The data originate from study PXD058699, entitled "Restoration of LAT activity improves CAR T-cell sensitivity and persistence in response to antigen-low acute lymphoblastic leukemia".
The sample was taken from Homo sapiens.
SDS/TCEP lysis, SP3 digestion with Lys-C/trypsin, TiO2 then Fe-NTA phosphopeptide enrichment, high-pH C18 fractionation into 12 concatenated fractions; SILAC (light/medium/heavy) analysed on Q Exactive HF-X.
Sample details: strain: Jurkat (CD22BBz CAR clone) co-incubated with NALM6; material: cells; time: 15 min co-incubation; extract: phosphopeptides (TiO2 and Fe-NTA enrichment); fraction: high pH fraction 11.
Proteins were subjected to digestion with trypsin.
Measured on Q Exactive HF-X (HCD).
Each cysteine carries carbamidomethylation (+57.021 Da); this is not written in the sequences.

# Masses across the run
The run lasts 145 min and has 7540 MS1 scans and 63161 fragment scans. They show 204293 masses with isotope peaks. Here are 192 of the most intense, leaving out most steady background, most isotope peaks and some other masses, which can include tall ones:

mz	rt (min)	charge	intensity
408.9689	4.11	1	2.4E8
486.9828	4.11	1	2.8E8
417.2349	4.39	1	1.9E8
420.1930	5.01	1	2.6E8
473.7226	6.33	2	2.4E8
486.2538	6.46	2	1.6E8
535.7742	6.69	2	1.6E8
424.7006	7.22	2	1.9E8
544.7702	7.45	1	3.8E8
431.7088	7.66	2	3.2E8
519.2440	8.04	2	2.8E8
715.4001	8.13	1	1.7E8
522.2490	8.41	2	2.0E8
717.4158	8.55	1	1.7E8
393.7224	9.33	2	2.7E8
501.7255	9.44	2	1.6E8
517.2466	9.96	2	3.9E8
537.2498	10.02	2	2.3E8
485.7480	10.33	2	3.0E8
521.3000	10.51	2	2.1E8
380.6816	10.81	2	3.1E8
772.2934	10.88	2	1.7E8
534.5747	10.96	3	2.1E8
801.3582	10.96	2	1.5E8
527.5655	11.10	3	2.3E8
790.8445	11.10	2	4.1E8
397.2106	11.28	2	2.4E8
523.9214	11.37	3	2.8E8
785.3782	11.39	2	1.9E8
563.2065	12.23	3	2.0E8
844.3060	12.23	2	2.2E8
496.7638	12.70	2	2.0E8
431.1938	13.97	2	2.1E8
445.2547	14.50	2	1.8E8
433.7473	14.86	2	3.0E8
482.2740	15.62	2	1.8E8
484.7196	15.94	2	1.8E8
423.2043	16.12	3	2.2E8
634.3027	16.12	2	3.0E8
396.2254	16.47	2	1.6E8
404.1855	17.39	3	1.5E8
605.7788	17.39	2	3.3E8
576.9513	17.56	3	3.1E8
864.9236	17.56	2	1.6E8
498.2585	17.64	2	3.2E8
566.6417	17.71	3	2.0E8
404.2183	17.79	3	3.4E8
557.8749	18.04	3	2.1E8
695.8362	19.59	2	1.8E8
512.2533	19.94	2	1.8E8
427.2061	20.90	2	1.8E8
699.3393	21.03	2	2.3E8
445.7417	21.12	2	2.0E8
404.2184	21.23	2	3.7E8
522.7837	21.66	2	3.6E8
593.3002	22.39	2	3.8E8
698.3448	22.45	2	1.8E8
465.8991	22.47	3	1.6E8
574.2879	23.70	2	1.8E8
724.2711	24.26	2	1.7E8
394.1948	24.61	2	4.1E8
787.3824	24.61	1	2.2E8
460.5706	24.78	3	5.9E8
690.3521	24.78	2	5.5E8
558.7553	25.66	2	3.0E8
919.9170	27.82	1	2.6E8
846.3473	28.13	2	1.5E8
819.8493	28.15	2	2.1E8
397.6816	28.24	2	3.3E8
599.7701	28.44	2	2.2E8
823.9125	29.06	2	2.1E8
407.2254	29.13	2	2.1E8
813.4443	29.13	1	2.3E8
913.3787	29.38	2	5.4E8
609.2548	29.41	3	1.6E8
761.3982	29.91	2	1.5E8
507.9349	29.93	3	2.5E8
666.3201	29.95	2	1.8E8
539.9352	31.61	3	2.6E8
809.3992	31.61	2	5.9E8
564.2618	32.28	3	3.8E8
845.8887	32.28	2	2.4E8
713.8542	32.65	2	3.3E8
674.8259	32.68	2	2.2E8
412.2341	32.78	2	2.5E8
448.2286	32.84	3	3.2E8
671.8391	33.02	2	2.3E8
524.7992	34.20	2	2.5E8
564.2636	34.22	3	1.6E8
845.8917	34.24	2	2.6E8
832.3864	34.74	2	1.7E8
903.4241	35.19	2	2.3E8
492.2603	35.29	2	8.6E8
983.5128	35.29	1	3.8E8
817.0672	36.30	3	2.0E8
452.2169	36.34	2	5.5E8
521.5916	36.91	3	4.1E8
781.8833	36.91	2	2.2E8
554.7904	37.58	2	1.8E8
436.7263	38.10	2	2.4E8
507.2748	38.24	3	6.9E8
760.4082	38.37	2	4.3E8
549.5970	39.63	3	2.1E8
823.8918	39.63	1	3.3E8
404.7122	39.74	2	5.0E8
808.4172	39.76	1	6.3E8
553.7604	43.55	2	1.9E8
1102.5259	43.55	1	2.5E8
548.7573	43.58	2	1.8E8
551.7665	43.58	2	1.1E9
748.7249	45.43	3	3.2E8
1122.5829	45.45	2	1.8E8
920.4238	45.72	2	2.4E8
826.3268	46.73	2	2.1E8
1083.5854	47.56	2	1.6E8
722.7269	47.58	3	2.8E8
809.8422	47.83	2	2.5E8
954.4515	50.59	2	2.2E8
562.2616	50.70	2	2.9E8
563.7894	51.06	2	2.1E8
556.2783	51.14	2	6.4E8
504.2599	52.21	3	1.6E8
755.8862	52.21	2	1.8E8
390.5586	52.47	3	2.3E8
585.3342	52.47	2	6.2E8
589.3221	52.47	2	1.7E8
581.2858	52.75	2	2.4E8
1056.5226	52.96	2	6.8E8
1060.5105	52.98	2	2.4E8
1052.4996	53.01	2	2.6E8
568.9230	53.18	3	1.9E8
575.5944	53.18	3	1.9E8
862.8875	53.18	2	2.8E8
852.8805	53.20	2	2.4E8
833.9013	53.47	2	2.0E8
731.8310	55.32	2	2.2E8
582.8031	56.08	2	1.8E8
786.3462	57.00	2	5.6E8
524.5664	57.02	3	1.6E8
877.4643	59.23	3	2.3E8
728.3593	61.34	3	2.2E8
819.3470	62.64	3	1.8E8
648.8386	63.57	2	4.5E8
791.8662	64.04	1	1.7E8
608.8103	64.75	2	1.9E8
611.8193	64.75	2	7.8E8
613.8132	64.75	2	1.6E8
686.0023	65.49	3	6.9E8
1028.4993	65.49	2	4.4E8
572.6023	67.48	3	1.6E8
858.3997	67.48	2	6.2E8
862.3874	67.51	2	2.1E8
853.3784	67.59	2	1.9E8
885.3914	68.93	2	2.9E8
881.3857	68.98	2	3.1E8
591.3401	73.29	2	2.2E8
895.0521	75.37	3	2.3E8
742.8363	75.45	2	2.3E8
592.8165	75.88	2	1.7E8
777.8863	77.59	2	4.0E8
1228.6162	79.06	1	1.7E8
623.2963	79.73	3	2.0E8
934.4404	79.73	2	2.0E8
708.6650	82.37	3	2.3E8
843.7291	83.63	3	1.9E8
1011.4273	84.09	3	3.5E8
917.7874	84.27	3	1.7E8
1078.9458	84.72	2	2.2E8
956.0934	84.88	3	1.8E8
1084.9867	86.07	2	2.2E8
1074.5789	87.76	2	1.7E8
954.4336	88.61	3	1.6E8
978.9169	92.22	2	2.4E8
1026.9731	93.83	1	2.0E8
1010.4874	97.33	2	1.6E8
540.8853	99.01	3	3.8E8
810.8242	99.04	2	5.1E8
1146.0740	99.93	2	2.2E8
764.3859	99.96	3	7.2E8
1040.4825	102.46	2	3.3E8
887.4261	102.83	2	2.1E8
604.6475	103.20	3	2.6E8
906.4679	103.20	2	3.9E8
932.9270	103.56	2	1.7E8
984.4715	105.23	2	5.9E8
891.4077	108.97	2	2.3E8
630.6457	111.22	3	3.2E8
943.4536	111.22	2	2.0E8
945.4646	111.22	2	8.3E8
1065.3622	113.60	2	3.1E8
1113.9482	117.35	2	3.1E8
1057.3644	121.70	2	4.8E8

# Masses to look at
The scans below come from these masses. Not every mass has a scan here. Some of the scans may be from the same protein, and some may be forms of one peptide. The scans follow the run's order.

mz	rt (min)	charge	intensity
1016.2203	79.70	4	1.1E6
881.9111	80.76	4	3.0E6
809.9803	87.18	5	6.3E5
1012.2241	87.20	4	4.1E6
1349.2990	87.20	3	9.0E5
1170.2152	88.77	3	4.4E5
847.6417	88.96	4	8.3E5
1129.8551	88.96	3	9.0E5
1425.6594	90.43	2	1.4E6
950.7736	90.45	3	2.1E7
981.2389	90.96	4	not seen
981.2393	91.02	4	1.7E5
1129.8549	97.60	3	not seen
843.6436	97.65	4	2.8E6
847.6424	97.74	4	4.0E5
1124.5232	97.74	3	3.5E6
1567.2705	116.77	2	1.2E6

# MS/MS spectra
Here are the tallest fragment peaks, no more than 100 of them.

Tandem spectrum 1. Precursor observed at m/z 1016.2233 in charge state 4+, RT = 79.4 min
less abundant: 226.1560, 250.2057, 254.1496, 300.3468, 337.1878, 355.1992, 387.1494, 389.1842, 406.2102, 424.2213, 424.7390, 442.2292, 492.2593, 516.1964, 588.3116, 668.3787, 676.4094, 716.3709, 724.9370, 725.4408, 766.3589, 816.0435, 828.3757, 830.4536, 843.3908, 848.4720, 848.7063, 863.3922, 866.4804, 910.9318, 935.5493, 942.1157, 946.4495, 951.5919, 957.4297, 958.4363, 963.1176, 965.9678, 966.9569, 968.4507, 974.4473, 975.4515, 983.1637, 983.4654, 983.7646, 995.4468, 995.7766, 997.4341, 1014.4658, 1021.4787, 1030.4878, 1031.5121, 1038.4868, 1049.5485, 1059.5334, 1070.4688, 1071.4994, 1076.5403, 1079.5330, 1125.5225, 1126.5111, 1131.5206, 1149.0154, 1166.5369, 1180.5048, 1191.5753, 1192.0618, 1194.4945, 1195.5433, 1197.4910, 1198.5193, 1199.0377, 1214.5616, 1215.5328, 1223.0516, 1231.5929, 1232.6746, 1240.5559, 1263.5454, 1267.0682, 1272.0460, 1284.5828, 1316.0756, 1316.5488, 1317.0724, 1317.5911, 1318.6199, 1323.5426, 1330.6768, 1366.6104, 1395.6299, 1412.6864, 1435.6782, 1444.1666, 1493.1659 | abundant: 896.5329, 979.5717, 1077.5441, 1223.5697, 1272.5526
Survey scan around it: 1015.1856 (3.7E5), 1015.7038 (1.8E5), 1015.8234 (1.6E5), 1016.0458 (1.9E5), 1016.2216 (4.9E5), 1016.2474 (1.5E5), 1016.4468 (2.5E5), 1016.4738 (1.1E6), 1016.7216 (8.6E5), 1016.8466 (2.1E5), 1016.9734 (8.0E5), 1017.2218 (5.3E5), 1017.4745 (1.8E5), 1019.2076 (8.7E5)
Interpreted peaks:
y4+ 492.2593
y6++ 387.1494
y20++ 1180.5048
y22++ 1272.5526
y22+++ 848.7063
y23++ 1316.0756
y24++ 1366.6104
y27++ 1493.1659
y27+++ 995.7766
b6+ 766.3589
b9+ 1077.5441
b12+ 1330.6768
b13++ 716.3709
b26++ 1395.6299
y8-H2O+ 1030.4878
y16-H2O++ 957.4297
y17-H3PO4++ 965.9678
y18-H2O++ 1070.4688
y20-H3PO4++ 1131.5206
y21-NH3++ 1215.5328
y22-H3PO4++ 1223.5697
y22-CH4SO++ 1240.5559
y22-H2O++ 1263.5454
y23-H3PO4++ 1267.0682
y24-H3PO4++ 1317.5911
y27-H3PO4++ 1444.1666
b6-H3PO4+ 668.3787
b8-H3PO4+ 866.4804
b8-H2O+ 946.4495
b9-H3PO4+ 979.5717
b9-H2O+ 1059.5334
a9+ 1049.5485
int. PGV 254.1496
int. PGVT 355.1992
int. PGVTS 442.2292
int. PSSDE 516.1964
What it could be:
#1 T[+79.9663]PPR[+6.0201]DLPTIPGVTSPSSDEPPM[+15.9949]EASQSHLR[+6.0201]NS[+79.9663]PEDK[+4.0251], probability 60%
#2 T[+79.9663]PPR[+6.0201]DLPTIPGVTSPSSDEPPM[+15.9949]EAS[+79.9663]QSHLR[+6.0201]NSPEDK[+4.0251], probability 15%
#3 T[+79.9663]PPR[+6.0201]DLPTIPGVTSPSSDEPPM[+15.9949]EASQS[+79.9663]HLR[+6.0201]NSPEDK[+4.0251], probability 15%

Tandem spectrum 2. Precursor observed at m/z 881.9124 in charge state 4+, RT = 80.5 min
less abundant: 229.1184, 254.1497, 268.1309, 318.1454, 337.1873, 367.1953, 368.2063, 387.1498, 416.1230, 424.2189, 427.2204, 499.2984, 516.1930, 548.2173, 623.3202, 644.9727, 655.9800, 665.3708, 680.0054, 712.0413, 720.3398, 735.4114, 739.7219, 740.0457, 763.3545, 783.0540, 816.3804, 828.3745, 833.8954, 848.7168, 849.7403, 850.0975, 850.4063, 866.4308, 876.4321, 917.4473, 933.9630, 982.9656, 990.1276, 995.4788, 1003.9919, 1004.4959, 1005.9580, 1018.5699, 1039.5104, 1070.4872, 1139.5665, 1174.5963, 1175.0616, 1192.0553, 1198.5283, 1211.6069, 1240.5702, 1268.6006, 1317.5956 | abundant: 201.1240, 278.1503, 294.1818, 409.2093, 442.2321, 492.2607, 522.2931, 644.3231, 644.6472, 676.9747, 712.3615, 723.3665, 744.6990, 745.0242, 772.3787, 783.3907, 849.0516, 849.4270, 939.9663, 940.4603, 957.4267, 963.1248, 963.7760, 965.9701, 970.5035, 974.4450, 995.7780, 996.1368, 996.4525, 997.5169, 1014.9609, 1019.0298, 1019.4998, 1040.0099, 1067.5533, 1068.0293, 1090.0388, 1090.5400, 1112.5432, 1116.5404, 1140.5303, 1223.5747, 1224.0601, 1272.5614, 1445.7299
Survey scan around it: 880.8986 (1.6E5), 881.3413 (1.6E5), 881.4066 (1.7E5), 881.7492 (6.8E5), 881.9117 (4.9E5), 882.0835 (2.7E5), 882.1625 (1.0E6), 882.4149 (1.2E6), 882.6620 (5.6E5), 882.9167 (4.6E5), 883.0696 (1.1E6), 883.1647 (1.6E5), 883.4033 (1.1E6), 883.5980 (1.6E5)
Interpreted peaks:
y4+ 492.2607
y6++ 387.1498
y17++ 1014.9609
y17+++ 676.9747
y22++ 1272.5614
y27+++ 995.7780
b2+ 229.1184
b4+ 427.2204
y16-H3PO4++ 917.4473
y16-H2O++ 957.4267
y17-H3PO4++ 965.9701
y17-CH4SO++ 982.9656
y17-H2O++ 1005.9580
y18-H2O++ 1070.4872
y22-H3PO4++ 1223.5747
y24-H3PO4++ 1317.5956
b4-H2O+ 409.2093
b5-H2O+ 522.2931
a2+ 201.1240
int. PGV 254.1497
int. PGVTS 442.2321
int. PSSDE 516.1930
What it could be:
#1 DLPTIPGVTSPSSDEPPM[+15.9949]EASQSHLR[+6.0201]NS[+79.9663]PEDK[+4.0251], probability 45%
#2 DLPTIPGVTSPSSDEPPM[+15.9949]EAS[+79.9663]QSHLR[+6.0201]NSPEDK[+4.0251], probability 30%
#3 DLPTIPGVTSPSSDEPPM[+15.9949]EASQS[+79.9663]HLR[+6.0201]NSPEDK[+4.0251], probability 15%

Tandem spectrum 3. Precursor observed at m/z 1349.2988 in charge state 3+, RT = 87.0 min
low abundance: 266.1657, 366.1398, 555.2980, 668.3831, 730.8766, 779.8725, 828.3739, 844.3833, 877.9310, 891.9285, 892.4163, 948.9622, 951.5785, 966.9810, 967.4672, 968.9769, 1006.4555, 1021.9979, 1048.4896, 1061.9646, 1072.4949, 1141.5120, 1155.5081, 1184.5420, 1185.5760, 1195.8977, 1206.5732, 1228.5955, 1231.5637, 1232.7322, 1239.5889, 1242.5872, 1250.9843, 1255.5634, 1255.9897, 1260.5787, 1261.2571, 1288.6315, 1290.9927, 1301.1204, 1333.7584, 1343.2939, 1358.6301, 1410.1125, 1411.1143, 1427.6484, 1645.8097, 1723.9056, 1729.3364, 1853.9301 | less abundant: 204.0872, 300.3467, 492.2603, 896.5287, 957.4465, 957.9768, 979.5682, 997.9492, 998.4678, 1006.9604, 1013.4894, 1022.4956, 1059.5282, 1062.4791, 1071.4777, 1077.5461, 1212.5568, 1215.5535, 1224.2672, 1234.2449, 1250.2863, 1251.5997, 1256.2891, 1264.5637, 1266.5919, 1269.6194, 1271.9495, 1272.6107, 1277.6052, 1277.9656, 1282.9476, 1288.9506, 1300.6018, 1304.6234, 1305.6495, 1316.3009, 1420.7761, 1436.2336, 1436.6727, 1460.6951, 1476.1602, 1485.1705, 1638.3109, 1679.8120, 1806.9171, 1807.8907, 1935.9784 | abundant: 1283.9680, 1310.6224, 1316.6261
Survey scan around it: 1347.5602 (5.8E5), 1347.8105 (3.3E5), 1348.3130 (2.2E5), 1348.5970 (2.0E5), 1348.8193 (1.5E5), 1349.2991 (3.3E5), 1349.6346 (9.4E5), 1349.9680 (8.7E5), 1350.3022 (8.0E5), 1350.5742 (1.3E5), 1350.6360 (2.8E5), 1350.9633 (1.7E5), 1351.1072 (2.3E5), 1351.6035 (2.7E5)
Interpreted peaks:
y2+ 266.1657
y4+ 492.2603
y8+ 1048.4896
y9+ 1185.5760
y10+ 1272.6107
y13++ 779.8725
y14++ 844.3833
y17++ 1006.9604
y18++ 1071.4777
y22++ 1264.5637
y27++ 1485.1705
y35+++ 1288.9506
b9+ 1077.5461
y10-NH3+ 1255.5634
y13-H3PO4++ 730.8766
y17-H3PO4++ 957.9768
y17-H2O++ 997.9492
y18-H3PO4++ 1022.4956
y18-H2O++ 1062.4791
y22-H3PO4++ 1215.5535
y26-H2O++ 1427.6484
y27-H2O++ 1476.1602
b5-H3PO4+ 555.2980
b6-H3PO4+ 668.3831
b9-H3PO4+ 979.5682
b9-H2O+ 1059.5282
b12-H3PO4+ 1232.7322
b13-H3PO4+ 1333.7584
b14-H3PO4+ 1420.7761
b18-H3PO4+ 1806.9171
b19-H3PO4+ 1935.9784
precursor-H3PO4+++ 1316.6261
precursor-H2O+++ 1343.2939
What it could be:
#1 T[+79.9663]PPR[+6.0201]DLPTIPGVTSPSSDEPPMEASQSHLR[+6.0201]NS[+79.9663]PEDK[+4.0251], probability 85%
#2 something unlisted, probability 15%

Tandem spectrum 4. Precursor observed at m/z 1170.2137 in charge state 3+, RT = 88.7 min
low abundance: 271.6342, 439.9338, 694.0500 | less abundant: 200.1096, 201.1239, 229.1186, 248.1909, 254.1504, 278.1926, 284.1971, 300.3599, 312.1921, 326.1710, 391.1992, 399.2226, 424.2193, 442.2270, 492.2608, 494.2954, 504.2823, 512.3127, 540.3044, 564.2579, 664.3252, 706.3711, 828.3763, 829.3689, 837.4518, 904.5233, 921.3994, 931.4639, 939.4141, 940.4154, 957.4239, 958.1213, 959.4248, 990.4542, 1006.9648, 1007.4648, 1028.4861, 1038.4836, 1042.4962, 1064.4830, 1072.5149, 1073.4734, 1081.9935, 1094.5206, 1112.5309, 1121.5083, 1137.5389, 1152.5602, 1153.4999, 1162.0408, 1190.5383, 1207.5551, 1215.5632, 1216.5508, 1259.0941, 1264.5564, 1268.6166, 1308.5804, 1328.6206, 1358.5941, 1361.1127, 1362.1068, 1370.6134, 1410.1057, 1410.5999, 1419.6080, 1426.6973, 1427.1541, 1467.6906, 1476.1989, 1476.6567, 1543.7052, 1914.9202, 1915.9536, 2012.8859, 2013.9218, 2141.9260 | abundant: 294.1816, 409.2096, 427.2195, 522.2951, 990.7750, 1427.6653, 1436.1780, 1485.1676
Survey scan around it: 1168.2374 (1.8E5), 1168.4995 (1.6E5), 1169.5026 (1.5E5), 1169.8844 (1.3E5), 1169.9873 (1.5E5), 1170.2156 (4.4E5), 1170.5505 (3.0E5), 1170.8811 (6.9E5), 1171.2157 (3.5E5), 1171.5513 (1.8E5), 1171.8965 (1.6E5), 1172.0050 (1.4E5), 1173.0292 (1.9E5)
Compared with scan 3, the neutral mass is about 537.26 Da lighter. The peaks in common include that scan's y4+, y17++, y22++ and y27++. Shifted by that mass: scan 3's b9+ to 540.3044 (b5+ here).
Interpreted peaks:
y4+ 492.2608
y17++ 1006.9648
y22++ 1264.5564
y24++ 1358.5941
y27++ 1485.1676
b2+ 229.1186
b3+ 326.1710
b4+ 427.2195
b5+ 540.3044
y7-H3PO4+ 837.4518
y22-H3PO4++ 1215.5632
y23-H3PO4++ 1259.0941
y27-H3PO4++ 1436.1780
y27-NH3++ 1476.6567
b4-H2O+ 409.2096
b5-H2O+ 522.2951
a2+ 201.1239
a4+ 399.2226
int. PGV 254.1504
int. LPT-H2O 294.1816
int. LPT 312.1921
int. PGVTS 442.2270
y17++ M+1 1007.4648
What it could be:
#1 DLPTIPGVTSPSSDEPPMEASQSHLR[+6.0201]NS[+79.9663]PEDK[+4.0251], probability 80%
#2 DLPTIPGVTSPSSDEPPMEASQS[+79.9663]HLR[+6.0201]NSPEDK[+4.0251], probability 5%
#3 something unlisted, probability 15%

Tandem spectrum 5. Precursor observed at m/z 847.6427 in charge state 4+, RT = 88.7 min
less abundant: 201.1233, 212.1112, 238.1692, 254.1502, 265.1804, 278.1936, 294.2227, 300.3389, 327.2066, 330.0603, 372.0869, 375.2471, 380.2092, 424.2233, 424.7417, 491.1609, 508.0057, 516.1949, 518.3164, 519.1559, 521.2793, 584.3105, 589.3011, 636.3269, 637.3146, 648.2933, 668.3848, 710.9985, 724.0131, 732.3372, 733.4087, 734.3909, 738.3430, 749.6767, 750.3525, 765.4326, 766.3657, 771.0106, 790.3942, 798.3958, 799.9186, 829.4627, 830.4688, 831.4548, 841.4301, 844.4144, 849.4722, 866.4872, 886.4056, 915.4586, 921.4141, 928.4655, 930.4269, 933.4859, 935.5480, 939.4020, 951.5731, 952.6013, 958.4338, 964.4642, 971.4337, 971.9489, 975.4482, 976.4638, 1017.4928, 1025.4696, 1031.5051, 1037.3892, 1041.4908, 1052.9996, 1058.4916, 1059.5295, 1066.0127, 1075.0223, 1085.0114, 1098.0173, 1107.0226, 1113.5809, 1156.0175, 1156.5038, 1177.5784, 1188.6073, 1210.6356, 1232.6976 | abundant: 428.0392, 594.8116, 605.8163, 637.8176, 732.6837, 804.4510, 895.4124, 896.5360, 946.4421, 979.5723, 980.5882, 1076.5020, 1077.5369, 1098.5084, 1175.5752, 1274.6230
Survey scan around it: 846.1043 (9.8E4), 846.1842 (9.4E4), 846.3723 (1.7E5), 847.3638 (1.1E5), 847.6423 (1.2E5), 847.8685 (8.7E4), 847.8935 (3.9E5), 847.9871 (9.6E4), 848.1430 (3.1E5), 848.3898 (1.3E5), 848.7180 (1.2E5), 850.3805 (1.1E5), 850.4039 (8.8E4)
Interpreted peaks:
y2+ 294.2227
y4+ 518.3164
y6+ 733.4087
y7+ 804.4510
y8+ 933.4859
y10+ 1177.5784
y10++ 589.3011
y11+ 1274.6230
y11++ 637.8176
y16++ 895.4124
y21++ 1156.0175
y21+++ 771.0106
b6+ 766.3657
b8+ 964.4642
b9+ 1077.5369
y10-CH4SO+ 1113.5809
y11-CH4SO+ 1210.6356
y11-CH4SO++ 605.8163
y16-H2O++ 886.4056
y20-H3PO4++ 1058.4916
y21-H3PO4++ 1107.0226
b6-H3PO4+ 668.3848
b7-H3PO4+ 765.4326
b8-H3PO4+ 866.4872
b8-H2O+ 946.4421
b9-H3PO4+ 979.5723
b9-H2O+ 1059.5295
b12-H3PO4+ 1232.6976
int. PGV 254.1502
int. PSSDE 516.1949
What it could be:
#1 T[+79.9663]PPR[+6.0201]DLPTIPGVTS[+79.9663]PSSDEPPM[+15.9949]EASQSHLR[+6.0201], probability 60%
#2 T[+79.9663]PPR[+6.0201]DLPTIPGVTSPSS[+79.9663]DEPPM[+15.9949]EASQSHLR[+6.0201], probability 10%
#3 T[+79.9663]PPR[+6.0201]DLPTIPGVTSPS[+79.9663]SDEPPM[+15.9949]EASQSHLR[+6.0201], probability 10%
#4 T[+79.9663]PPR[+6.0201]DLPTIPGVT[+79.9663]SPSSDEPPM[+15.9949]EASQSHLR[+6.0201], probability 5%

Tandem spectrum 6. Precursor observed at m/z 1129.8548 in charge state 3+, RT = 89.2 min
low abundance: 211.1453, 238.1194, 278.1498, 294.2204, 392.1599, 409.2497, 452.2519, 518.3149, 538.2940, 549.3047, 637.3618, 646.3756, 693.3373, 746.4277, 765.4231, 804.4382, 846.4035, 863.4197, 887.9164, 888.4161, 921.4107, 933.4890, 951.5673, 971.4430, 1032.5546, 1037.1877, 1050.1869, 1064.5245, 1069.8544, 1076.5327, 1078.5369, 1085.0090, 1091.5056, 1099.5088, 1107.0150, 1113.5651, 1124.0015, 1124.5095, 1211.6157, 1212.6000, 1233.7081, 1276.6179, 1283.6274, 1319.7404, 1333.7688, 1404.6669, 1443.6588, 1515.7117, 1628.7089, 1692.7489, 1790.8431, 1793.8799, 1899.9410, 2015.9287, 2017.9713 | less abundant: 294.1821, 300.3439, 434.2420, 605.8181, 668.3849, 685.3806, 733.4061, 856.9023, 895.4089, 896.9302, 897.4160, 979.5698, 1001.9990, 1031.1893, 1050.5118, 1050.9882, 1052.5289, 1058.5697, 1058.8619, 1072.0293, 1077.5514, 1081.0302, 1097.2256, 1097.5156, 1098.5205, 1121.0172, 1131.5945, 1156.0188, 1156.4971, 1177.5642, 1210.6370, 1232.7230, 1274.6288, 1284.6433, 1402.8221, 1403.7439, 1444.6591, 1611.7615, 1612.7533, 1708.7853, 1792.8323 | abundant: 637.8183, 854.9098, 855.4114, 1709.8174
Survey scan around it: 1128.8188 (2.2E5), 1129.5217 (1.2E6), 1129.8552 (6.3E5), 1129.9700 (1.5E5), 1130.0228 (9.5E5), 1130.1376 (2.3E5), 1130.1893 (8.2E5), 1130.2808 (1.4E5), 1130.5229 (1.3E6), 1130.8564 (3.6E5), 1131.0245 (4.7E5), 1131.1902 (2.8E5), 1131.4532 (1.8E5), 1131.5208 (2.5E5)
Interpreted peaks:
y2+ 294.2204
y4+ 518.3149
y5+ 646.3756
y6+ 733.4061
y7+ 804.4382
y8+ 933.4890
y10+ 1177.5642
y11+ 1274.6288
y11++ 637.8183
y15+ 1692.7489
y16++ 895.4089
y21++ 1156.0188
b7+ 863.4197
b9+ 1077.5514
y11-CH4SO+ 1210.6370
y11-CH4SO++ 605.8181
y12-H2O++ 693.3373
y21-H3PO4++ 1107.0150
y21-CH4SO++ 1124.0015
b3-H3PO4+ 278.1498
b6-H3PO4+ 668.3849
b7-H3PO4+ 765.4231
b9-H3PO4+ 979.5698
b12-H3PO4+ 1232.7230
b13-H3PO4+ 1333.7688
b19-H3PO4+ 2015.9287
y21-CH4SO++ M+1 1124.5095
What it could be:
#1 T[+79.9663]PPR[+6.0201]DLPTIPGVTS[+79.9663]PSSDEPPM[+15.9949]EASQSHLR[+6.0201], probability 95%

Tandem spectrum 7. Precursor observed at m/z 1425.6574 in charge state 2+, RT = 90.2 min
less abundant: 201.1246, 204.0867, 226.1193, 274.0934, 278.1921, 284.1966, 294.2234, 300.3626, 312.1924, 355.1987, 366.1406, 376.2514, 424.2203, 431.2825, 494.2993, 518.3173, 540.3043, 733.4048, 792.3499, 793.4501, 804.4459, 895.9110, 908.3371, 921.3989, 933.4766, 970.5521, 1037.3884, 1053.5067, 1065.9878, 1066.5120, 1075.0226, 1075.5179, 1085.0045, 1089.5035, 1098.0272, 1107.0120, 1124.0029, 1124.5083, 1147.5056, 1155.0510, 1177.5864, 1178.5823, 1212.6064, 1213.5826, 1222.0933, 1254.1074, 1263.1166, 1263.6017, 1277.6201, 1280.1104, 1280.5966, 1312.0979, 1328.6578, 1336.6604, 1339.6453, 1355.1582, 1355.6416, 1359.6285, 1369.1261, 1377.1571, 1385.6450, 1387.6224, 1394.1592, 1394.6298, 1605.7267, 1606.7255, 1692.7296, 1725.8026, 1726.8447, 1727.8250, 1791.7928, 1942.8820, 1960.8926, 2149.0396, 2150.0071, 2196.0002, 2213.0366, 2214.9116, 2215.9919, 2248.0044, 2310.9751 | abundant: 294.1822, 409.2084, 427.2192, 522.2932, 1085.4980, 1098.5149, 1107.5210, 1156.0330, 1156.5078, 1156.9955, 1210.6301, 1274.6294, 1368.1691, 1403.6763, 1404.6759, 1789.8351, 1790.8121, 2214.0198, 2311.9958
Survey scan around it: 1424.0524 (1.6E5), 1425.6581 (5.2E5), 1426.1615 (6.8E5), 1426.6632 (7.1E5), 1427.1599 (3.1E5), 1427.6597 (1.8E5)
Compared with scan 6, this peptide measures about 537.24 Da lighter. The peaks in common include scan 6's y2+, y4+, y6+, y7+, y8+, y10+, y11+ and y15+. Moved by the same mass: scan 6's b9+ to 540.3043 (b5+ here).
Interpreted peaks:
y2+ 294.2234
y3+ 431.2825
y4+ 518.3173
y6+ 733.4048
y7+ 804.4459
y8+ 933.4766
y10+ 1177.5864
y11+ 1274.6294
y12+ 1403.6763
y14+ 1605.7267
y15+ 1692.7296
y16+ 1789.8351
y21+ 2310.9751
b4+ 427.2192
b5+ 540.3043
b8+ 793.4501
y11-CH4SO+ 1210.6301
y12-H2O+ 1385.6450
y21-H3PO4+ 2213.0366
y21-H3PO4++ 1107.0120
y21-NH3++ 1147.5056
y25-NH3++ 1359.6285
b4-H2O+ 409.2084
b5-H2O+ 522.2932
a2+ 201.1246
int. LPT-H2O 294.1822
int. LPT 312.1924
int. PGVT 355.1987
y10+ M+1 1178.5823
y12+ M+1 1404.6759
y14+ M+1 1606.7255
y21+ M+1 2311.9958
What it could be:
#1 DLPTIPGVTS[+79.9663]PSSDEPPM[+15.9949]EASQSHLR[+6.0201], probability 85%
#2 DLPTIPGVT[+79.9663]SPSSDEPPM[+15.9949]EASQSHLR[+6.0201], probability 10%

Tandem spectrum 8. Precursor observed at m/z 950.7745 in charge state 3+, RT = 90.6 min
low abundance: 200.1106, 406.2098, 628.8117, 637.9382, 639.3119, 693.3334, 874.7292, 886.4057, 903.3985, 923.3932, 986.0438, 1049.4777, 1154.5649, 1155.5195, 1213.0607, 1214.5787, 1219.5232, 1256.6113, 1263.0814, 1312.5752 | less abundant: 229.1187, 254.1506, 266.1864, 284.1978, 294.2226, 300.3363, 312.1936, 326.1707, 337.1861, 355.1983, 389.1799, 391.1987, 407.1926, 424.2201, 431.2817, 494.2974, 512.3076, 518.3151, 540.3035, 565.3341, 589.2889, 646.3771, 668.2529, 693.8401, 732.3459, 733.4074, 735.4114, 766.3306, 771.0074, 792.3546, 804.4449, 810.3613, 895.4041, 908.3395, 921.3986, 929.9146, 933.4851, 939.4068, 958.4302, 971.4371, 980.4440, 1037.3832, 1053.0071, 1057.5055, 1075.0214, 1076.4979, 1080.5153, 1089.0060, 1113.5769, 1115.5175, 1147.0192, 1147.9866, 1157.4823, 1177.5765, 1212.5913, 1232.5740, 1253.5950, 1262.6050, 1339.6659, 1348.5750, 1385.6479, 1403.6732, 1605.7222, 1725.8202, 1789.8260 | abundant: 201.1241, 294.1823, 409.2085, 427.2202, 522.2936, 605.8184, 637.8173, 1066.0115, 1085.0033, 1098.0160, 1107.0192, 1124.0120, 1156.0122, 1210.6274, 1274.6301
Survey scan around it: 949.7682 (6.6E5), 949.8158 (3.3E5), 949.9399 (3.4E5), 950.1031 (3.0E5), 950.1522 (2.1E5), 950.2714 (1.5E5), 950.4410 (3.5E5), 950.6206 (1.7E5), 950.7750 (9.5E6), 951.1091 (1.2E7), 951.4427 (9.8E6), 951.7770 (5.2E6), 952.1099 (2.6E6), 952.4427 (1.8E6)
The same neutral mass as scan 7, in a different charge state and at about the same time. Recurring here: that scan's y6+, y7+, y8+, y10+, y11+, y12+, y14+ and y16+.
Interpreted peaks:
y2+ 294.2226
y3+ 431.2817
y4+ 518.3151
y5+ 646.3771
y6+ 733.4074
y7+ 804.4449
y8+ 933.4851
y9+ 1080.5153
y10+ 1177.5765
y10++ 589.2889
y11+ 1274.6301
y11++ 637.8173
y12+ 1403.6732
y14+ 1605.7222
y16+ 1789.8260
y16++ 895.4041
y21++ 1156.0122
y23++ 1263.0814
y24+++ 874.7292
b2+ 229.1187
b3+ 326.1707
b4+ 427.2202
b5+ 540.3035
y10-CH4SO+ 1113.5769
y11-CH4SO+ 1210.6274
y11-H2O+ 1256.6113
y11-CH4SO++ 605.8184
y11-H2O++ 628.8117
y12-CH4SO+ 1339.6659
y12-H2O+ 1385.6479
y12-H2O++ 693.3334
y16-CH4SO+ 1725.8202
y16-H2O++ 886.4057
y17-H3PO4++ 929.9146
y18-H3PO4++ 980.4440
y21-H3PO4++ 1107.0192
y21-CH4SO++ 1124.0120
y24-H3PO4++ 1262.6050
b4-H2O+ 409.2085
b5-H2O+ 522.2936
a2+ 201.1241
a5+ 512.3076
int. PGV 254.1506
int. LPT-H2O 294.1823
int. LPT 312.1936
int. PGVT 355.1983
int. PTIPGV 565.3341
y12-H2O++ M+1 693.8401
What it could be:
#1 DLPTIPGVTS[+79.9663]PSSDEPPM[+15.9949]EASQSHLR[+6.0201], probability 90%

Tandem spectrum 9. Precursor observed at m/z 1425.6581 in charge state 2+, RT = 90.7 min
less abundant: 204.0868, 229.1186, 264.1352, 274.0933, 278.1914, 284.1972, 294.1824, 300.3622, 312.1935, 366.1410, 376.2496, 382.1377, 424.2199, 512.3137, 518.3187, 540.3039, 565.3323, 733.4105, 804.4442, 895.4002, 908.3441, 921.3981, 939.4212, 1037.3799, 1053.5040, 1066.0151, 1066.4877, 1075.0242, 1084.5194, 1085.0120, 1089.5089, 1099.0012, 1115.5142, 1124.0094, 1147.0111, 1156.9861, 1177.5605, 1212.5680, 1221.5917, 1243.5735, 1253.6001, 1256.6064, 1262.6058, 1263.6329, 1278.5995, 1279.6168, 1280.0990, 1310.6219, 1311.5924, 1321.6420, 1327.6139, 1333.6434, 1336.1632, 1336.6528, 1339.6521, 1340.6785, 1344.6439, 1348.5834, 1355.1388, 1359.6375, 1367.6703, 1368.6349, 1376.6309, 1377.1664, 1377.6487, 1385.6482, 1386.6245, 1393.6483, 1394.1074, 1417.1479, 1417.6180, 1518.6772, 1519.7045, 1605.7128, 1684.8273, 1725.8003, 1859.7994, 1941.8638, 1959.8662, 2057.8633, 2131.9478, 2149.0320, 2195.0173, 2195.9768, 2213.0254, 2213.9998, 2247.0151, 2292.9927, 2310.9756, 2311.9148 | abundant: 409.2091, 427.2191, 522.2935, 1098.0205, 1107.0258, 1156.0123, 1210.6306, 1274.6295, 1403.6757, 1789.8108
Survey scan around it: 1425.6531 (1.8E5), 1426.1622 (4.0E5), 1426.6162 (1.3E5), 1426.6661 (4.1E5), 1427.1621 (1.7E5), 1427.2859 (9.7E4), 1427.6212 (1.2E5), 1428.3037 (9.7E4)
Same neutral mass as scan 8, at another charge and at about the same time. The peaks in common include scan 8's y7+, y10+, y11+, y12+, y14+, y16+, y16++ and y21++.
Interpreted peaks:
y4+ 518.3187
y6+ 733.4105
y7+ 804.4442
y10+ 1177.5605
y11+ 1274.6295
y12+ 1403.6757
y13+ 1518.6772
y14+ 1605.7128
y16+ 1789.8108
y16++ 895.4002
y18+ 2057.8633
y21+ 2310.9756
y21++ 1156.0123
y22++ 1212.5680
y24++ 1311.5924
b2+ 229.1186
b4+ 427.2191
b5+ 540.3039
y11-CH4SO+ 1210.6306
y11-H2O+ 1256.6064
y12-H2O+ 1385.6482
y12-NH3+ 1386.6245
y18-H3PO4+ 1959.8662
y20-H2O+ 2195.9768
y21-H3PO4+ 2213.0254
y21-CH4SO+ 2247.0151
y21-H2O+ 2292.9927
y21-H3PO4++ 1107.0258
y21-CH4SO++ 1124.0094
y21-H2O++ 1147.0111
y24-H3PO4++ 1262.6058
y25-NH3++ 1359.6375
b4-H2O+ 409.2091
b5-H2O+ 522.2935
precursor-CH4SO++ 1393.6483
precursor-NH3++ 1417.1479
int. LPT-H2O 294.1824
int. LPT 312.1935
int. PTIPGV 565.3323
What it could be:
#1 DLPTIPGVTS[+79.9663]PSSDEPPM[+15.9949]EASQSHLR[+6.0201], probability 90%
#2 DLPTIPGVT[+79.9663]SPSSDEPPM[+15.9949]EASQSHLR[+6.0201], probability 5%

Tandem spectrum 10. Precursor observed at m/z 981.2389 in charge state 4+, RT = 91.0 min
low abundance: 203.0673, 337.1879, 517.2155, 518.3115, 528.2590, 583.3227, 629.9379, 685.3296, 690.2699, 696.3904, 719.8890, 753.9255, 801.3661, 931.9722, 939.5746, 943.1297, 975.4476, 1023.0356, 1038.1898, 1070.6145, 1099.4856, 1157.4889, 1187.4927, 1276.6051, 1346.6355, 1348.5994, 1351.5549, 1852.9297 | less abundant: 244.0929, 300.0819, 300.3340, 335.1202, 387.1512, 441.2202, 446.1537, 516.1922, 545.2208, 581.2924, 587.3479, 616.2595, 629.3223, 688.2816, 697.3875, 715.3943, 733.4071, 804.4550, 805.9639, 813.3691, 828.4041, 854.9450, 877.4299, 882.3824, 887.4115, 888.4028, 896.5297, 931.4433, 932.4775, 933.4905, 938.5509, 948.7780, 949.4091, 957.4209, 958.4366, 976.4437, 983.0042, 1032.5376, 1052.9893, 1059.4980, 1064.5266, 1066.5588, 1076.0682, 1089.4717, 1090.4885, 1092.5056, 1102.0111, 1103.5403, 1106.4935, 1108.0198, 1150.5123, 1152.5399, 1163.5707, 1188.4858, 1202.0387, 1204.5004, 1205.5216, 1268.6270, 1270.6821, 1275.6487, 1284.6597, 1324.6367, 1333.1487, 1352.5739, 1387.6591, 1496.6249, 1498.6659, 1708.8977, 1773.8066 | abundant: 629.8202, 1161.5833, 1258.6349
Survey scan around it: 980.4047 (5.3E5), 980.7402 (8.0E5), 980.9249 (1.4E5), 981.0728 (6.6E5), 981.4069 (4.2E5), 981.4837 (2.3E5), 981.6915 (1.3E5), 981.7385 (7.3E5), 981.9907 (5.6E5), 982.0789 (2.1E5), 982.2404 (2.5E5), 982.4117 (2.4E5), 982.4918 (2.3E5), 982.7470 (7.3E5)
Compared with scan 6, the neutral mass is about 534.38 Da heavier. The peaks in common include that scan's y4+, y6+, y7+ and y8+.
Interpreted peaks:
y4+ 518.3115
y6+ 733.4071
y7+ 804.4550
y8+ 933.4905
y9+ 1064.5266
y10+ 1161.5833
y10++ 581.2924
y11+ 1258.6349
y11++ 629.8202
y12+ 1387.6591
y16+ 1773.8066
y16++ 887.4115
y20++ 1059.4980
y21++ 1108.0198
y6-H2O+ 715.3943
y12-H2O++ 685.3296
b19-NH3++ 1023.0356
b20-NH3++ 1066.5588
int. PSSD 387.1512
int. PSSDE 516.1922
What it could be:
#1 NS[+79.9663]PVTK[+4.0251]TPPR[+6.0201]DLPTIPGVTSPSSDEPPMEASQSHLR[+6.0201], probability 60%
#2 NSPVTK[+4.0251]T[+79.9663]PPR[+6.0201]DLPTIPGVTSPSSDEPPMEASQSHLR[+6.0201], probability 20%
#3 something unlisted, probability 20%

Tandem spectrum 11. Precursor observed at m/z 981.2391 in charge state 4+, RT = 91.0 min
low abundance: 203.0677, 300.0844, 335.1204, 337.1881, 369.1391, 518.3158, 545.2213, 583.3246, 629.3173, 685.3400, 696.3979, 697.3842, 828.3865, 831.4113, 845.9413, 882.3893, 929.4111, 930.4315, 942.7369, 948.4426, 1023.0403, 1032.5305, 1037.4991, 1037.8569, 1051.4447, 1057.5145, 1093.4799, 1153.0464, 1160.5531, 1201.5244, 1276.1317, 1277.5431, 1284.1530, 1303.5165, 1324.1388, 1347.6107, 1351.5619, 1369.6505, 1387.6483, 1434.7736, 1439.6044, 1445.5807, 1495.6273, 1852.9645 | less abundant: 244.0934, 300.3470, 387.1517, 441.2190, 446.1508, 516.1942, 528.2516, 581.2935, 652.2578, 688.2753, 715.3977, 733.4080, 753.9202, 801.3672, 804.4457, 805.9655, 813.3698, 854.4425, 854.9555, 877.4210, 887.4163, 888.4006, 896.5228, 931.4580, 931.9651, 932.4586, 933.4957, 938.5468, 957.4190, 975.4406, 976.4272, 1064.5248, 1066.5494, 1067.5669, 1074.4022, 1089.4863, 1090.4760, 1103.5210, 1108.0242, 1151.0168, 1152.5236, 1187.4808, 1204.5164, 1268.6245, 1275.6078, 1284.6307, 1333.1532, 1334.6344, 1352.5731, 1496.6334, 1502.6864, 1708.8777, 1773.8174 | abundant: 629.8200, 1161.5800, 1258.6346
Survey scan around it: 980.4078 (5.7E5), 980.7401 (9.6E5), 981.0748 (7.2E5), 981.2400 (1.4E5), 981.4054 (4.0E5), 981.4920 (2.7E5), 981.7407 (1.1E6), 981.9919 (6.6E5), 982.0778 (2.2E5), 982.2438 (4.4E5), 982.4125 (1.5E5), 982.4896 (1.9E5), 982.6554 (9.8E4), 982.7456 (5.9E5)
Compared with scan 6, this peptide measures about 534.38 Da heavier. Recurring here: that scan's y4+, y6+, y7+ and y8+.
Interpreted peaks:
y4+ 518.3158
y6+ 733.4080
y7+ 804.4457
y8+ 933.4957
y9+ 1064.5248
y10+ 1161.5800
y10++ 581.2935
y11+ 1258.6346
y11++ 629.8200
y13+ 1502.6864
y16+ 1773.8174
y16++ 887.4163
y21++ 1108.0242
y6-H2O+ 715.3977
y12-H2O+ 1369.6505
y12-H2O++ 685.3400
b15-NH3++ 845.9413
b19-NH3++ 1023.0403
b20-NH3++ 1066.5494
b25-NH3++ 1324.1388
int. SD 203.0677
int. PSSD 387.1517
int. PSSDE 516.1942
What it could be:
#1 NS[+79.9663]PVTK[+4.0251]TPPR[+6.0201]DLPTIPGVTSPSSDEPPMEASQSHLR[+6.0201], probability 65%
#2 NSPVTK[+4.0251]T[+79.9663]PPR[+6.0201]DLPTIPGVTSPSSDEPPMEASQSHLR[+6.0201], probability 15%
#3 something unlisted, probability 20%

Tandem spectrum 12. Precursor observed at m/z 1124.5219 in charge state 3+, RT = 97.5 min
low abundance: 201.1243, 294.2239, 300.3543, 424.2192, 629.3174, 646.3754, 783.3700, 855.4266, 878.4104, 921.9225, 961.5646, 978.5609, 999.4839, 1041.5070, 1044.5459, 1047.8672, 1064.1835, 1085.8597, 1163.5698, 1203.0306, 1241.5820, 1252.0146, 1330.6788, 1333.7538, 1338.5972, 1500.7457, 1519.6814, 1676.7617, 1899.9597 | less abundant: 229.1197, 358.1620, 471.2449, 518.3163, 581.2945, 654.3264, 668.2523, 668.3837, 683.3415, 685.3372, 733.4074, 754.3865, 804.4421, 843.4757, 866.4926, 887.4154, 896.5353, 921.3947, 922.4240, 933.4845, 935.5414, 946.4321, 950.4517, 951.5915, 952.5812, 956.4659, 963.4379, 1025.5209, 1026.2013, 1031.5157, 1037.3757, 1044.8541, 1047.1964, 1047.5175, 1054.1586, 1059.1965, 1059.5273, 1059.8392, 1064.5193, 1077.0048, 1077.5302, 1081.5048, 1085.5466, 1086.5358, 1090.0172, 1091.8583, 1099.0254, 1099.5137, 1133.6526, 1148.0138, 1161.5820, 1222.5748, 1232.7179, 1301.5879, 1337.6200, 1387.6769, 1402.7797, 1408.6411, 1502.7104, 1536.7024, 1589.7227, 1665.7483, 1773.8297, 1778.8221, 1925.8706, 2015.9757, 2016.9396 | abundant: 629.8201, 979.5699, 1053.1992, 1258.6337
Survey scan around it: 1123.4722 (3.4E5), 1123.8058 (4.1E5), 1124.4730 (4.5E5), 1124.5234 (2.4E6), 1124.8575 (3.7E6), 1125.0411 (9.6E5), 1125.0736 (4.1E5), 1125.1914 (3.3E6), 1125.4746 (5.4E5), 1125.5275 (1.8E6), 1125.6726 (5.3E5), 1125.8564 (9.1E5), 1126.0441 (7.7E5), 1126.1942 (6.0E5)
Compared with scan 6, this peptide measures about 16.00 Da lighter. Recurring here: that scan's y2+, y4+, y5+, y6+, y7+ and y8+. Shifted by that mass, divided by the ion's charge: that scan's y10+ to 1161.5820, y11+ to 1258.6337, y11++ to 629.8201, y15+ to 1676.7617, y16++ to 887.4154.
Interpreted peaks:
y2+ 294.2239
y4+ 518.3163
y5+ 646.3754
y6+ 733.4074
y7+ 804.4421
y8+ 933.4845
y9+ 1064.5193
y10+ 1161.5820
y10++ 581.2945
y11+ 1258.6337
y11++ 629.8201
y12+ 1387.6769
y13+ 1502.7104
y14+ 1589.7227
y15+ 1676.7617
y16+ 1773.8297
y16++ 887.4154
y21++ 1148.0138
y27+++ 999.4839
y29+++ 1064.1835
b12+ 1330.6788
y12-H2O++ 685.3372
y16-H2O++ 878.4104
y17-H3PO4++ 921.9225
y21-H3PO4++ 1099.0254
y26-H2O++ 1408.6411
b6-H3PO4+ 668.3837
b8-H3PO4+ 866.4926
b9-H3PO4+ 979.5699
b9-H2O+ 1059.5273
b11-H3PO4+ 1133.6526
b12-H3PO4+ 1232.7179
b13-H3PO4+ 1333.7538
b14-H3PO4+ 1500.7457
precursor-H3PO4+++ 1091.8583
int. VT 201.1243
int. DL 229.1197
y17-H3PO4++ M+1 922.4240
What it could be:
#1 T[+79.9663]PPR[+6.0201]DLPTIPGVTS[+79.9663]PSSDEPPMEASQSHLR[+6.0201], probability 95%

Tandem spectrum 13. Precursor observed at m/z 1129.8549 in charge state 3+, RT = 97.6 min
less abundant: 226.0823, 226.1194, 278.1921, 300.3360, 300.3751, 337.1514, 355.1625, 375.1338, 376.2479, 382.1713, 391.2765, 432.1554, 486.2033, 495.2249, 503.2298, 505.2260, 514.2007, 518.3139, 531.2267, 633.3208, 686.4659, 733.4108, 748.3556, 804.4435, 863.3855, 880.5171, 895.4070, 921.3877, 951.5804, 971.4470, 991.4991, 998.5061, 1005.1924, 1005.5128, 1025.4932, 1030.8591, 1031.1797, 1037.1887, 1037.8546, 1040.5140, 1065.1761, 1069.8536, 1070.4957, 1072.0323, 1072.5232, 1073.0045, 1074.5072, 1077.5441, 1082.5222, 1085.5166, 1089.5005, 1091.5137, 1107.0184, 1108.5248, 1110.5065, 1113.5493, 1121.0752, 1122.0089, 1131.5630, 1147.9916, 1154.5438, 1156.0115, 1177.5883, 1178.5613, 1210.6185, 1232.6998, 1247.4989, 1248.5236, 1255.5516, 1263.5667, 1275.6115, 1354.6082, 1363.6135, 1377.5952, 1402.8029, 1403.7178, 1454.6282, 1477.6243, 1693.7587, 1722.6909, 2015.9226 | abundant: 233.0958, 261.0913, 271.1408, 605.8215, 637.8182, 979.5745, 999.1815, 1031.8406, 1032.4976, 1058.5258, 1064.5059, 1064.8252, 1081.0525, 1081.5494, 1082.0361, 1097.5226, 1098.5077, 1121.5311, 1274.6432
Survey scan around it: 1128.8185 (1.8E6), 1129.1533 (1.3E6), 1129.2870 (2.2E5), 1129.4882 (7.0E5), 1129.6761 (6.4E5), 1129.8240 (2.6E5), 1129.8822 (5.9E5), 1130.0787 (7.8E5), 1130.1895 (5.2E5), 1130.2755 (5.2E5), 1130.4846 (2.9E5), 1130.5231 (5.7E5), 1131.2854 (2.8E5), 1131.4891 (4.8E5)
Same precursor as scan 6, but 8 min later. The peaks in common include that scan's y4+, y6+, y7+, y10+, y11+, y11++, y16++ and y21++.
Interpreted peaks:
y4+ 518.3139
y6+ 733.4108
y7+ 804.4435
y10+ 1177.5883
y11+ 1274.6432
y11++ 637.8182
y16++ 895.4070
y21++ 1156.0115
b9+ 1077.5441
y11-CH4SO++ 605.8215
y21-H3PO4++ 1107.0184
b6-H2O+ 748.3556
b9-H3PO4+ 979.5745
b12-H3PO4+ 1232.6998
b19-H3PO4+ 2015.9226
precursor-CH4SO+++ 1108.5248
What it could be:
#1 T[+79.9663]PPR[+6.0201]DLPTIPGVTS[+79.9663]PSSDEPPM[+15.9949]EASQSHLR[+6.0201], probability 70%
#2 T[+79.9663]PPR[+6.0201]DLPTIPGVT[+79.9663]SPSSDEPPM[+15.9949]EASQSHLR[+6.0201], probability 10%
#3 something unlisted, probability 20%

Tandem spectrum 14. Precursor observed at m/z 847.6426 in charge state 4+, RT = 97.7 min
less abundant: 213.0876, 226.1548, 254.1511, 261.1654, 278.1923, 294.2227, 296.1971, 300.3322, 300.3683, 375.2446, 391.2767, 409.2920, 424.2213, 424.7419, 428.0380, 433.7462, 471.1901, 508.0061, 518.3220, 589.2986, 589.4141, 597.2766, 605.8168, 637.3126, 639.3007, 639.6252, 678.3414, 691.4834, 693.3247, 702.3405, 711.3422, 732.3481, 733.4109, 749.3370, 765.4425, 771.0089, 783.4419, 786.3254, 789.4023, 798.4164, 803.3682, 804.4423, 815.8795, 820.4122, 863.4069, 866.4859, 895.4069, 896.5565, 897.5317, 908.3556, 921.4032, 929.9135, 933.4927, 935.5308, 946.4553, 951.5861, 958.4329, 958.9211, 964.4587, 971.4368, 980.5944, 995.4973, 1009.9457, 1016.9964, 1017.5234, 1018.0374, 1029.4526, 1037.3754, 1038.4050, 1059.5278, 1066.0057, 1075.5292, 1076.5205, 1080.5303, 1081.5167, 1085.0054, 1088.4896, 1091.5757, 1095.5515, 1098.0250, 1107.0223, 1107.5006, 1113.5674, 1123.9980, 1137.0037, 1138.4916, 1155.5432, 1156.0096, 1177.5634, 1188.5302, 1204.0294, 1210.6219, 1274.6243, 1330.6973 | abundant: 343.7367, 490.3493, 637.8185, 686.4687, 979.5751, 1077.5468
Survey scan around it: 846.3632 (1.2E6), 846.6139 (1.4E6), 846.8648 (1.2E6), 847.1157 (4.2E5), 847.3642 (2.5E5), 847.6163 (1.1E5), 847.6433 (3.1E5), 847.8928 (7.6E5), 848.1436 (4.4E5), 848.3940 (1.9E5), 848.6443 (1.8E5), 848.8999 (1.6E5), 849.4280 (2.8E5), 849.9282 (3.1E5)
Same neutral mass as scan 6, at another charge, but 9 min later. Recurring here: scan 6's y6+, y7+, y8+, y10+, y11+, y11++, y16++ and y21++.
Interpreted peaks:
y2+ 294.2227
y4+ 518.3220
y6+ 733.4109
y7+ 804.4423
y8+ 933.4927
y9+ 1080.5303
y10+ 1177.5634
y10++ 589.2986
y11+ 1274.6243
y11++ 637.8185
y12++ 702.3405
y14++ 803.3682
y16++ 895.4069
y16+++ 597.2766
y18++ 1029.4526
y21++ 1156.0096
y21+++ 771.0089
b7+ 863.4069
b8+ 964.4587
b9+ 1077.5468
b12+ 1330.6973
y11-CH4SO++ 605.8168
y12-H2O++ 693.3247
y17-H3PO4++ 929.9135
y21-H3PO4++ 1107.0223
y22-NH3++ 1204.0294
b6-NH3+ 749.3370
b7-H3PO4+ 765.4425
b8-H3PO4+ 866.4859
b8-H2O+ 946.4553
b8-H3PO4++ 433.7462
b9-H3PO4+ 979.5751
b9-H2O+ 1059.5278
int. PGV 254.1511
int. EPPM[+15.9949] 471.1901
What it could be:
#1 T[+79.9663]PPR[+6.0201]DLPTIPGVTS[+79.9663]PSSDEPPM[+15.9949]EASQSHLR[+6.0201], probability 90%
#2 T[+79.9663]PPR[+6.0201]DLPTIPGVT[+79.9663]SPSSDEPPM[+15.9949]EASQSHLR[+6.0201], probability 5%

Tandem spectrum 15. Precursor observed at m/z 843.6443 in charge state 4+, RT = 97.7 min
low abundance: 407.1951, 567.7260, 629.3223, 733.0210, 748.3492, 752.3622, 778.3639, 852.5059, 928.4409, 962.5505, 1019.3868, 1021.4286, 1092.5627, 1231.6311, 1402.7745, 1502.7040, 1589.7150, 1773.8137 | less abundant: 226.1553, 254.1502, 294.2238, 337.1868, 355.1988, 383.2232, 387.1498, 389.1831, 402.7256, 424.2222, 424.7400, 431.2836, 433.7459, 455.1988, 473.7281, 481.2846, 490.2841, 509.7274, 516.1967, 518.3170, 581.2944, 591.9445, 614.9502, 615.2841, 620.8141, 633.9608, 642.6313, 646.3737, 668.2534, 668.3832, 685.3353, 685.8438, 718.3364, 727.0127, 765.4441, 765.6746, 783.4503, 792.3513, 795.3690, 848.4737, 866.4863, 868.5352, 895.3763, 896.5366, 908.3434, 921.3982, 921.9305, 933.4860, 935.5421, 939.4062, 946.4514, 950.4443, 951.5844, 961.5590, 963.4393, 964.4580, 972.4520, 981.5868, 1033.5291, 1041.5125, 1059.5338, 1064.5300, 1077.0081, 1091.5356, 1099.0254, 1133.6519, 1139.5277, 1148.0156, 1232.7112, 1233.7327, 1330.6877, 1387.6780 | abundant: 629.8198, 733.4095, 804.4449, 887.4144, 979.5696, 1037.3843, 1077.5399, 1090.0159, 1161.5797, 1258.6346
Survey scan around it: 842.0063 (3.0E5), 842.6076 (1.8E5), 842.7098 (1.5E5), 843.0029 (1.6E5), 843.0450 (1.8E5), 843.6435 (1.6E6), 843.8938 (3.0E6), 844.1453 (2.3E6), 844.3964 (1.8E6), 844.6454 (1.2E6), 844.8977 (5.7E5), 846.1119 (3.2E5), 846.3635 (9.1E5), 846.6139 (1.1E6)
Same neutral mass as scan 12, at another charge and at about the same time. Recurring here: that scan's y10++, y11+, y11++, y12+, y13+, y16+, y16++ and y21++.
Interpreted peaks:
y2+ 294.2238
y3+ 431.2836
y4+ 518.3170
y5+ 646.3737
y6+ 733.4095
y7+ 804.4449
y7++ 402.7256
y8+ 933.4860
y9+ 1064.5300
y10+ 1161.5797
y10++ 581.2944
y11+ 1258.6346
y11++ 629.8198
y12+ 1387.6780
y13+ 1502.7040
y14++ 795.3690
y16+ 1773.8137
y16++ 887.4144
y16+++ 591.9445
y18++ 1021.4286
y21++ 1148.0156
y21+++ 765.6746
b8+ 964.4580
b9+ 1077.5399
b11+ 1231.6311
b12+ 1330.6877
y11-H2O++ 620.8141
y12-H2O++ 685.3353
y17-H3PO4++ 921.9305
y18-H3PO4++ 972.4520
y21-H3PO4++ 1099.0254
b6-H3PO4+ 668.3832
b6-H2O+ 748.3492
b7-H3PO4+ 765.4441
b7-H3PO4++ 383.2232
b8-H3PO4+ 866.4863
b8-H2O+ 946.4514
b8-H3PO4++ 433.7459
b8-H2O++ 473.7281
b9-H3PO4+ 979.5696
b9-H2O+ 1059.5338
b9-H3PO4++ 490.2841
b11-H3PO4+ 1133.6519
b12-H3PO4+ 1232.7112
int. PGV 254.1502
int. PGVT 355.1988
int. PSSD 387.1498
int. EPPM 455.1988
int. PSSDE 516.1967
What it could be:
#1 T[+79.9663]PPR[+6.0201]DLPTIPGVTS[+79.9663]PSSDEPPMEASQSHLR[+6.0201], probability 95%

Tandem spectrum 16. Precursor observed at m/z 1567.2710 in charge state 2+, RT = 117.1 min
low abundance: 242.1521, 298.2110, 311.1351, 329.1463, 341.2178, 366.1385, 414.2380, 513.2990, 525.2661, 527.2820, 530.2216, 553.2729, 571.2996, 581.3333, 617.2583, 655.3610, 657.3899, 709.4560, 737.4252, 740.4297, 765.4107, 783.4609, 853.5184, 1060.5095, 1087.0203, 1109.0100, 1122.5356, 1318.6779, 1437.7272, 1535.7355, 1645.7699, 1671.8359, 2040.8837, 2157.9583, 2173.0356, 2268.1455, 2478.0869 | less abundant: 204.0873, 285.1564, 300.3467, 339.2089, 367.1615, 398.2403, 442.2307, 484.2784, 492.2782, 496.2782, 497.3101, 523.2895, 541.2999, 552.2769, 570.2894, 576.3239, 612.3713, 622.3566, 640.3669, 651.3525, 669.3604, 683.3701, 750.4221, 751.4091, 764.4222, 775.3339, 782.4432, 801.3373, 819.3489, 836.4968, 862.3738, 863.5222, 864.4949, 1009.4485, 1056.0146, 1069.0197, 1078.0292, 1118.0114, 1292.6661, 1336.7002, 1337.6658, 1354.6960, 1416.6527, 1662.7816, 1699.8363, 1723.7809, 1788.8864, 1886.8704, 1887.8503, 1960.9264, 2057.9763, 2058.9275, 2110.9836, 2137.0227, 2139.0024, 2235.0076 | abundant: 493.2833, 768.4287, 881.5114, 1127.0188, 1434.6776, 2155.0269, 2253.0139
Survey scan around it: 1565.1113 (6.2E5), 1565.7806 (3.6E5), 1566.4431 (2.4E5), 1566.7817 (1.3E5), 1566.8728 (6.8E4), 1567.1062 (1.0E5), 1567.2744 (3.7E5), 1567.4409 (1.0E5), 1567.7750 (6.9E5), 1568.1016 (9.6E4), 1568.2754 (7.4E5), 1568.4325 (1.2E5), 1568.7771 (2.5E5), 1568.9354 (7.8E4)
Interpreted peaks:
y3+ 339.2089
y5+ 493.2833
y7+ 775.3339
y8+ 862.3738
y9+ 1009.4485
y10+ 1122.5356
y14+ 1434.6776
y15+ 1535.7355
y17+ 1723.7809
y18+ 1886.8704
y20+ 2058.9275
y22+ 2253.0139
y22++ 1127.0188
b5+ 484.2784
b6+ 541.2999
b7+ 640.3669
b8+ 768.4287
b9+ 881.5114
b17+ 1699.8363
y6-H3PO4+ 576.3239
y14-H3PO4+ 1336.7002
y14-H2O+ 1416.6527
y15-H3PO4+ 1437.7272
y18-H3PO4+ 1788.8864
y20-H3PO4+ 1960.9264
y20-H2O+ 2040.8837
y21-H3PO4+ 2057.9763
y22-H3PO4+ 2155.0269
y22-H2O+ 2235.0076
y22-H3PO4++ 1078.0292
y22-H2O++ 1118.0114
y23-H3PO4+ 2268.1455
b6-H2O+ 523.2895
b7-H2O+ 622.3566
b8-H2O+ 750.4221
b8-NH3+ 751.4091
b9-NH3+ 864.4949
a7+ 612.3713
a8+ 740.4297
a9+ 853.5184
int. QL 242.1521
int. GVQ 285.1564
int. GDGV 329.1463
int. VQL 341.2178
int. PPGD 367.1615
int. GVQL 398.2403
int. PPGDYS 617.2583
What it could be:
#1 VVLGDGVQLPPGDYSTTPGGTLFSTT[+79.9663]PGGTR[+6.0201], probability 95%

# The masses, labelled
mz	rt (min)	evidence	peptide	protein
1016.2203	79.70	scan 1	T[+79.9663]PPR[+6.0201]DLPTIPGVTSPSSDEPPM[+15.9949]EASQSHLR[+6.0201]NS[+79.9663]PEDK[+4.0251] (site uncertain)	EIF4EBP1
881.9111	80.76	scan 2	DLPTIPGVTSPSSDEPPM[+15.9949]EASQSHLR[+6.0201]NS[+79.9663]PEDK[+4.0251] (site uncertain)	EIF4EBP1
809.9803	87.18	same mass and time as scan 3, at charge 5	T[+79.9663]PPR[+6.0201]DLPTIPGVTSPSSDEPPMEASQSHLR[+6.0201]NS[+79.9663]PEDK[+4.0251]	EIF4EBP1
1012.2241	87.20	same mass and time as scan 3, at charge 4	T[+79.9663]PPR[+6.0201]DLPTIPGVTSPSSDEPPMEASQSHLR[+6.0201]NS[+79.9663]PEDK[+4.0251]	EIF4EBP1
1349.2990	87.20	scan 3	T[+79.9663]PPR[+6.0201]DLPTIPGVTSPSSDEPPMEASQSHLR[+6.0201]NS[+79.9663]PEDK[+4.0251]	EIF4EBP1
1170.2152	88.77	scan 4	DLPTIPGVTSPSSDEPPMEASQSHLR[+6.0201]NS[+79.9663]PEDK[+4.0251] (site uncertain)	EIF4EBP1
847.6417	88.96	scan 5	T[+79.9663]PPR[+6.0201]DLPTIPGVTS[+79.9663]PSSDEPPM[+15.9949]EASQSHLR[+6.0201] (site uncertain)	EIF4EBP1
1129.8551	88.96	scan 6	T[+79.9663]PPR[+6.0201]DLPTIPGVTS[+79.9663]PSSDEPPM[+15.9949]EASQSHLR[+6.0201]	EIF4EBP1
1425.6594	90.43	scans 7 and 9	DLPTIPGVTS[+79.9663]PSSDEPPM[+15.9949]EASQSHLR[+6.0201] (site uncertain)	EIF4EBP1
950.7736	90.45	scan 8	DLPTIPGVTS[+79.9663]PSSDEPPM[+15.9949]EASQSHLR[+6.0201]	EIF4EBP1
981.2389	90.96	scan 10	NS[+79.9663]PVTK[+4.0251]TPPR[+6.0201]DLPTIPGVTSPSSDEPPMEASQSHLR[+6.0201] (uncertain)	EIF4EBP1, if the peptide is right
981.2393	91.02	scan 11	NS[+79.9663]PVTK[+4.0251]TPPR[+6.0201]DLPTIPGVTSPSSDEPPMEASQSHLR[+6.0201] (uncertain)	EIF4EBP1, if the peptide is right
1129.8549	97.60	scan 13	T[+79.9663]PPR[+6.0201]DLPTIPGVTS[+79.9663]PSSDEPPM[+15.9949]EASQSHLR[+6.0201] (uncertain)	EIF4EBP1, if the peptide is right
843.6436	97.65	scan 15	T[+79.9663]PPR[+6.0201]DLPTIPGVTS[+79.9663]PSSDEPPMEASQSHLR[+6.0201]	EIF4EBP1
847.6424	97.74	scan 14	T[+79.9663]PPR[+6.0201]DLPTIPGVTS[+79.9663]PSSDEPPM[+15.9949]EASQSHLR[+6.0201] (site uncertain)	EIF4EBP1
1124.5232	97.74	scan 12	T[+79.9663]PPR[+6.0201]DLPTIPGVTS[+79.9663]PSSDEPPMEASQSHLR[+6.0201]	EIF4EBP1
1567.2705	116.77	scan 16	VVLGDGVQLPPGDYSTTPGGTLFSTT[+79.9663]PGGTR[+6.0201]	EIF4EBP1

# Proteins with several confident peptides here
- Scans 1, 2, 3, 4, 5, 6, 7, 8, 9, 12, 14, 15 and 16: 5 peptides of Eukaryotic translation initiation factor 4E-binding protein 1 (EIF4EBP1, Q13541). These scans cover residues 21-51 and 70-105 of its 118 residues. Scans 10, 11 and 13 may belong here too.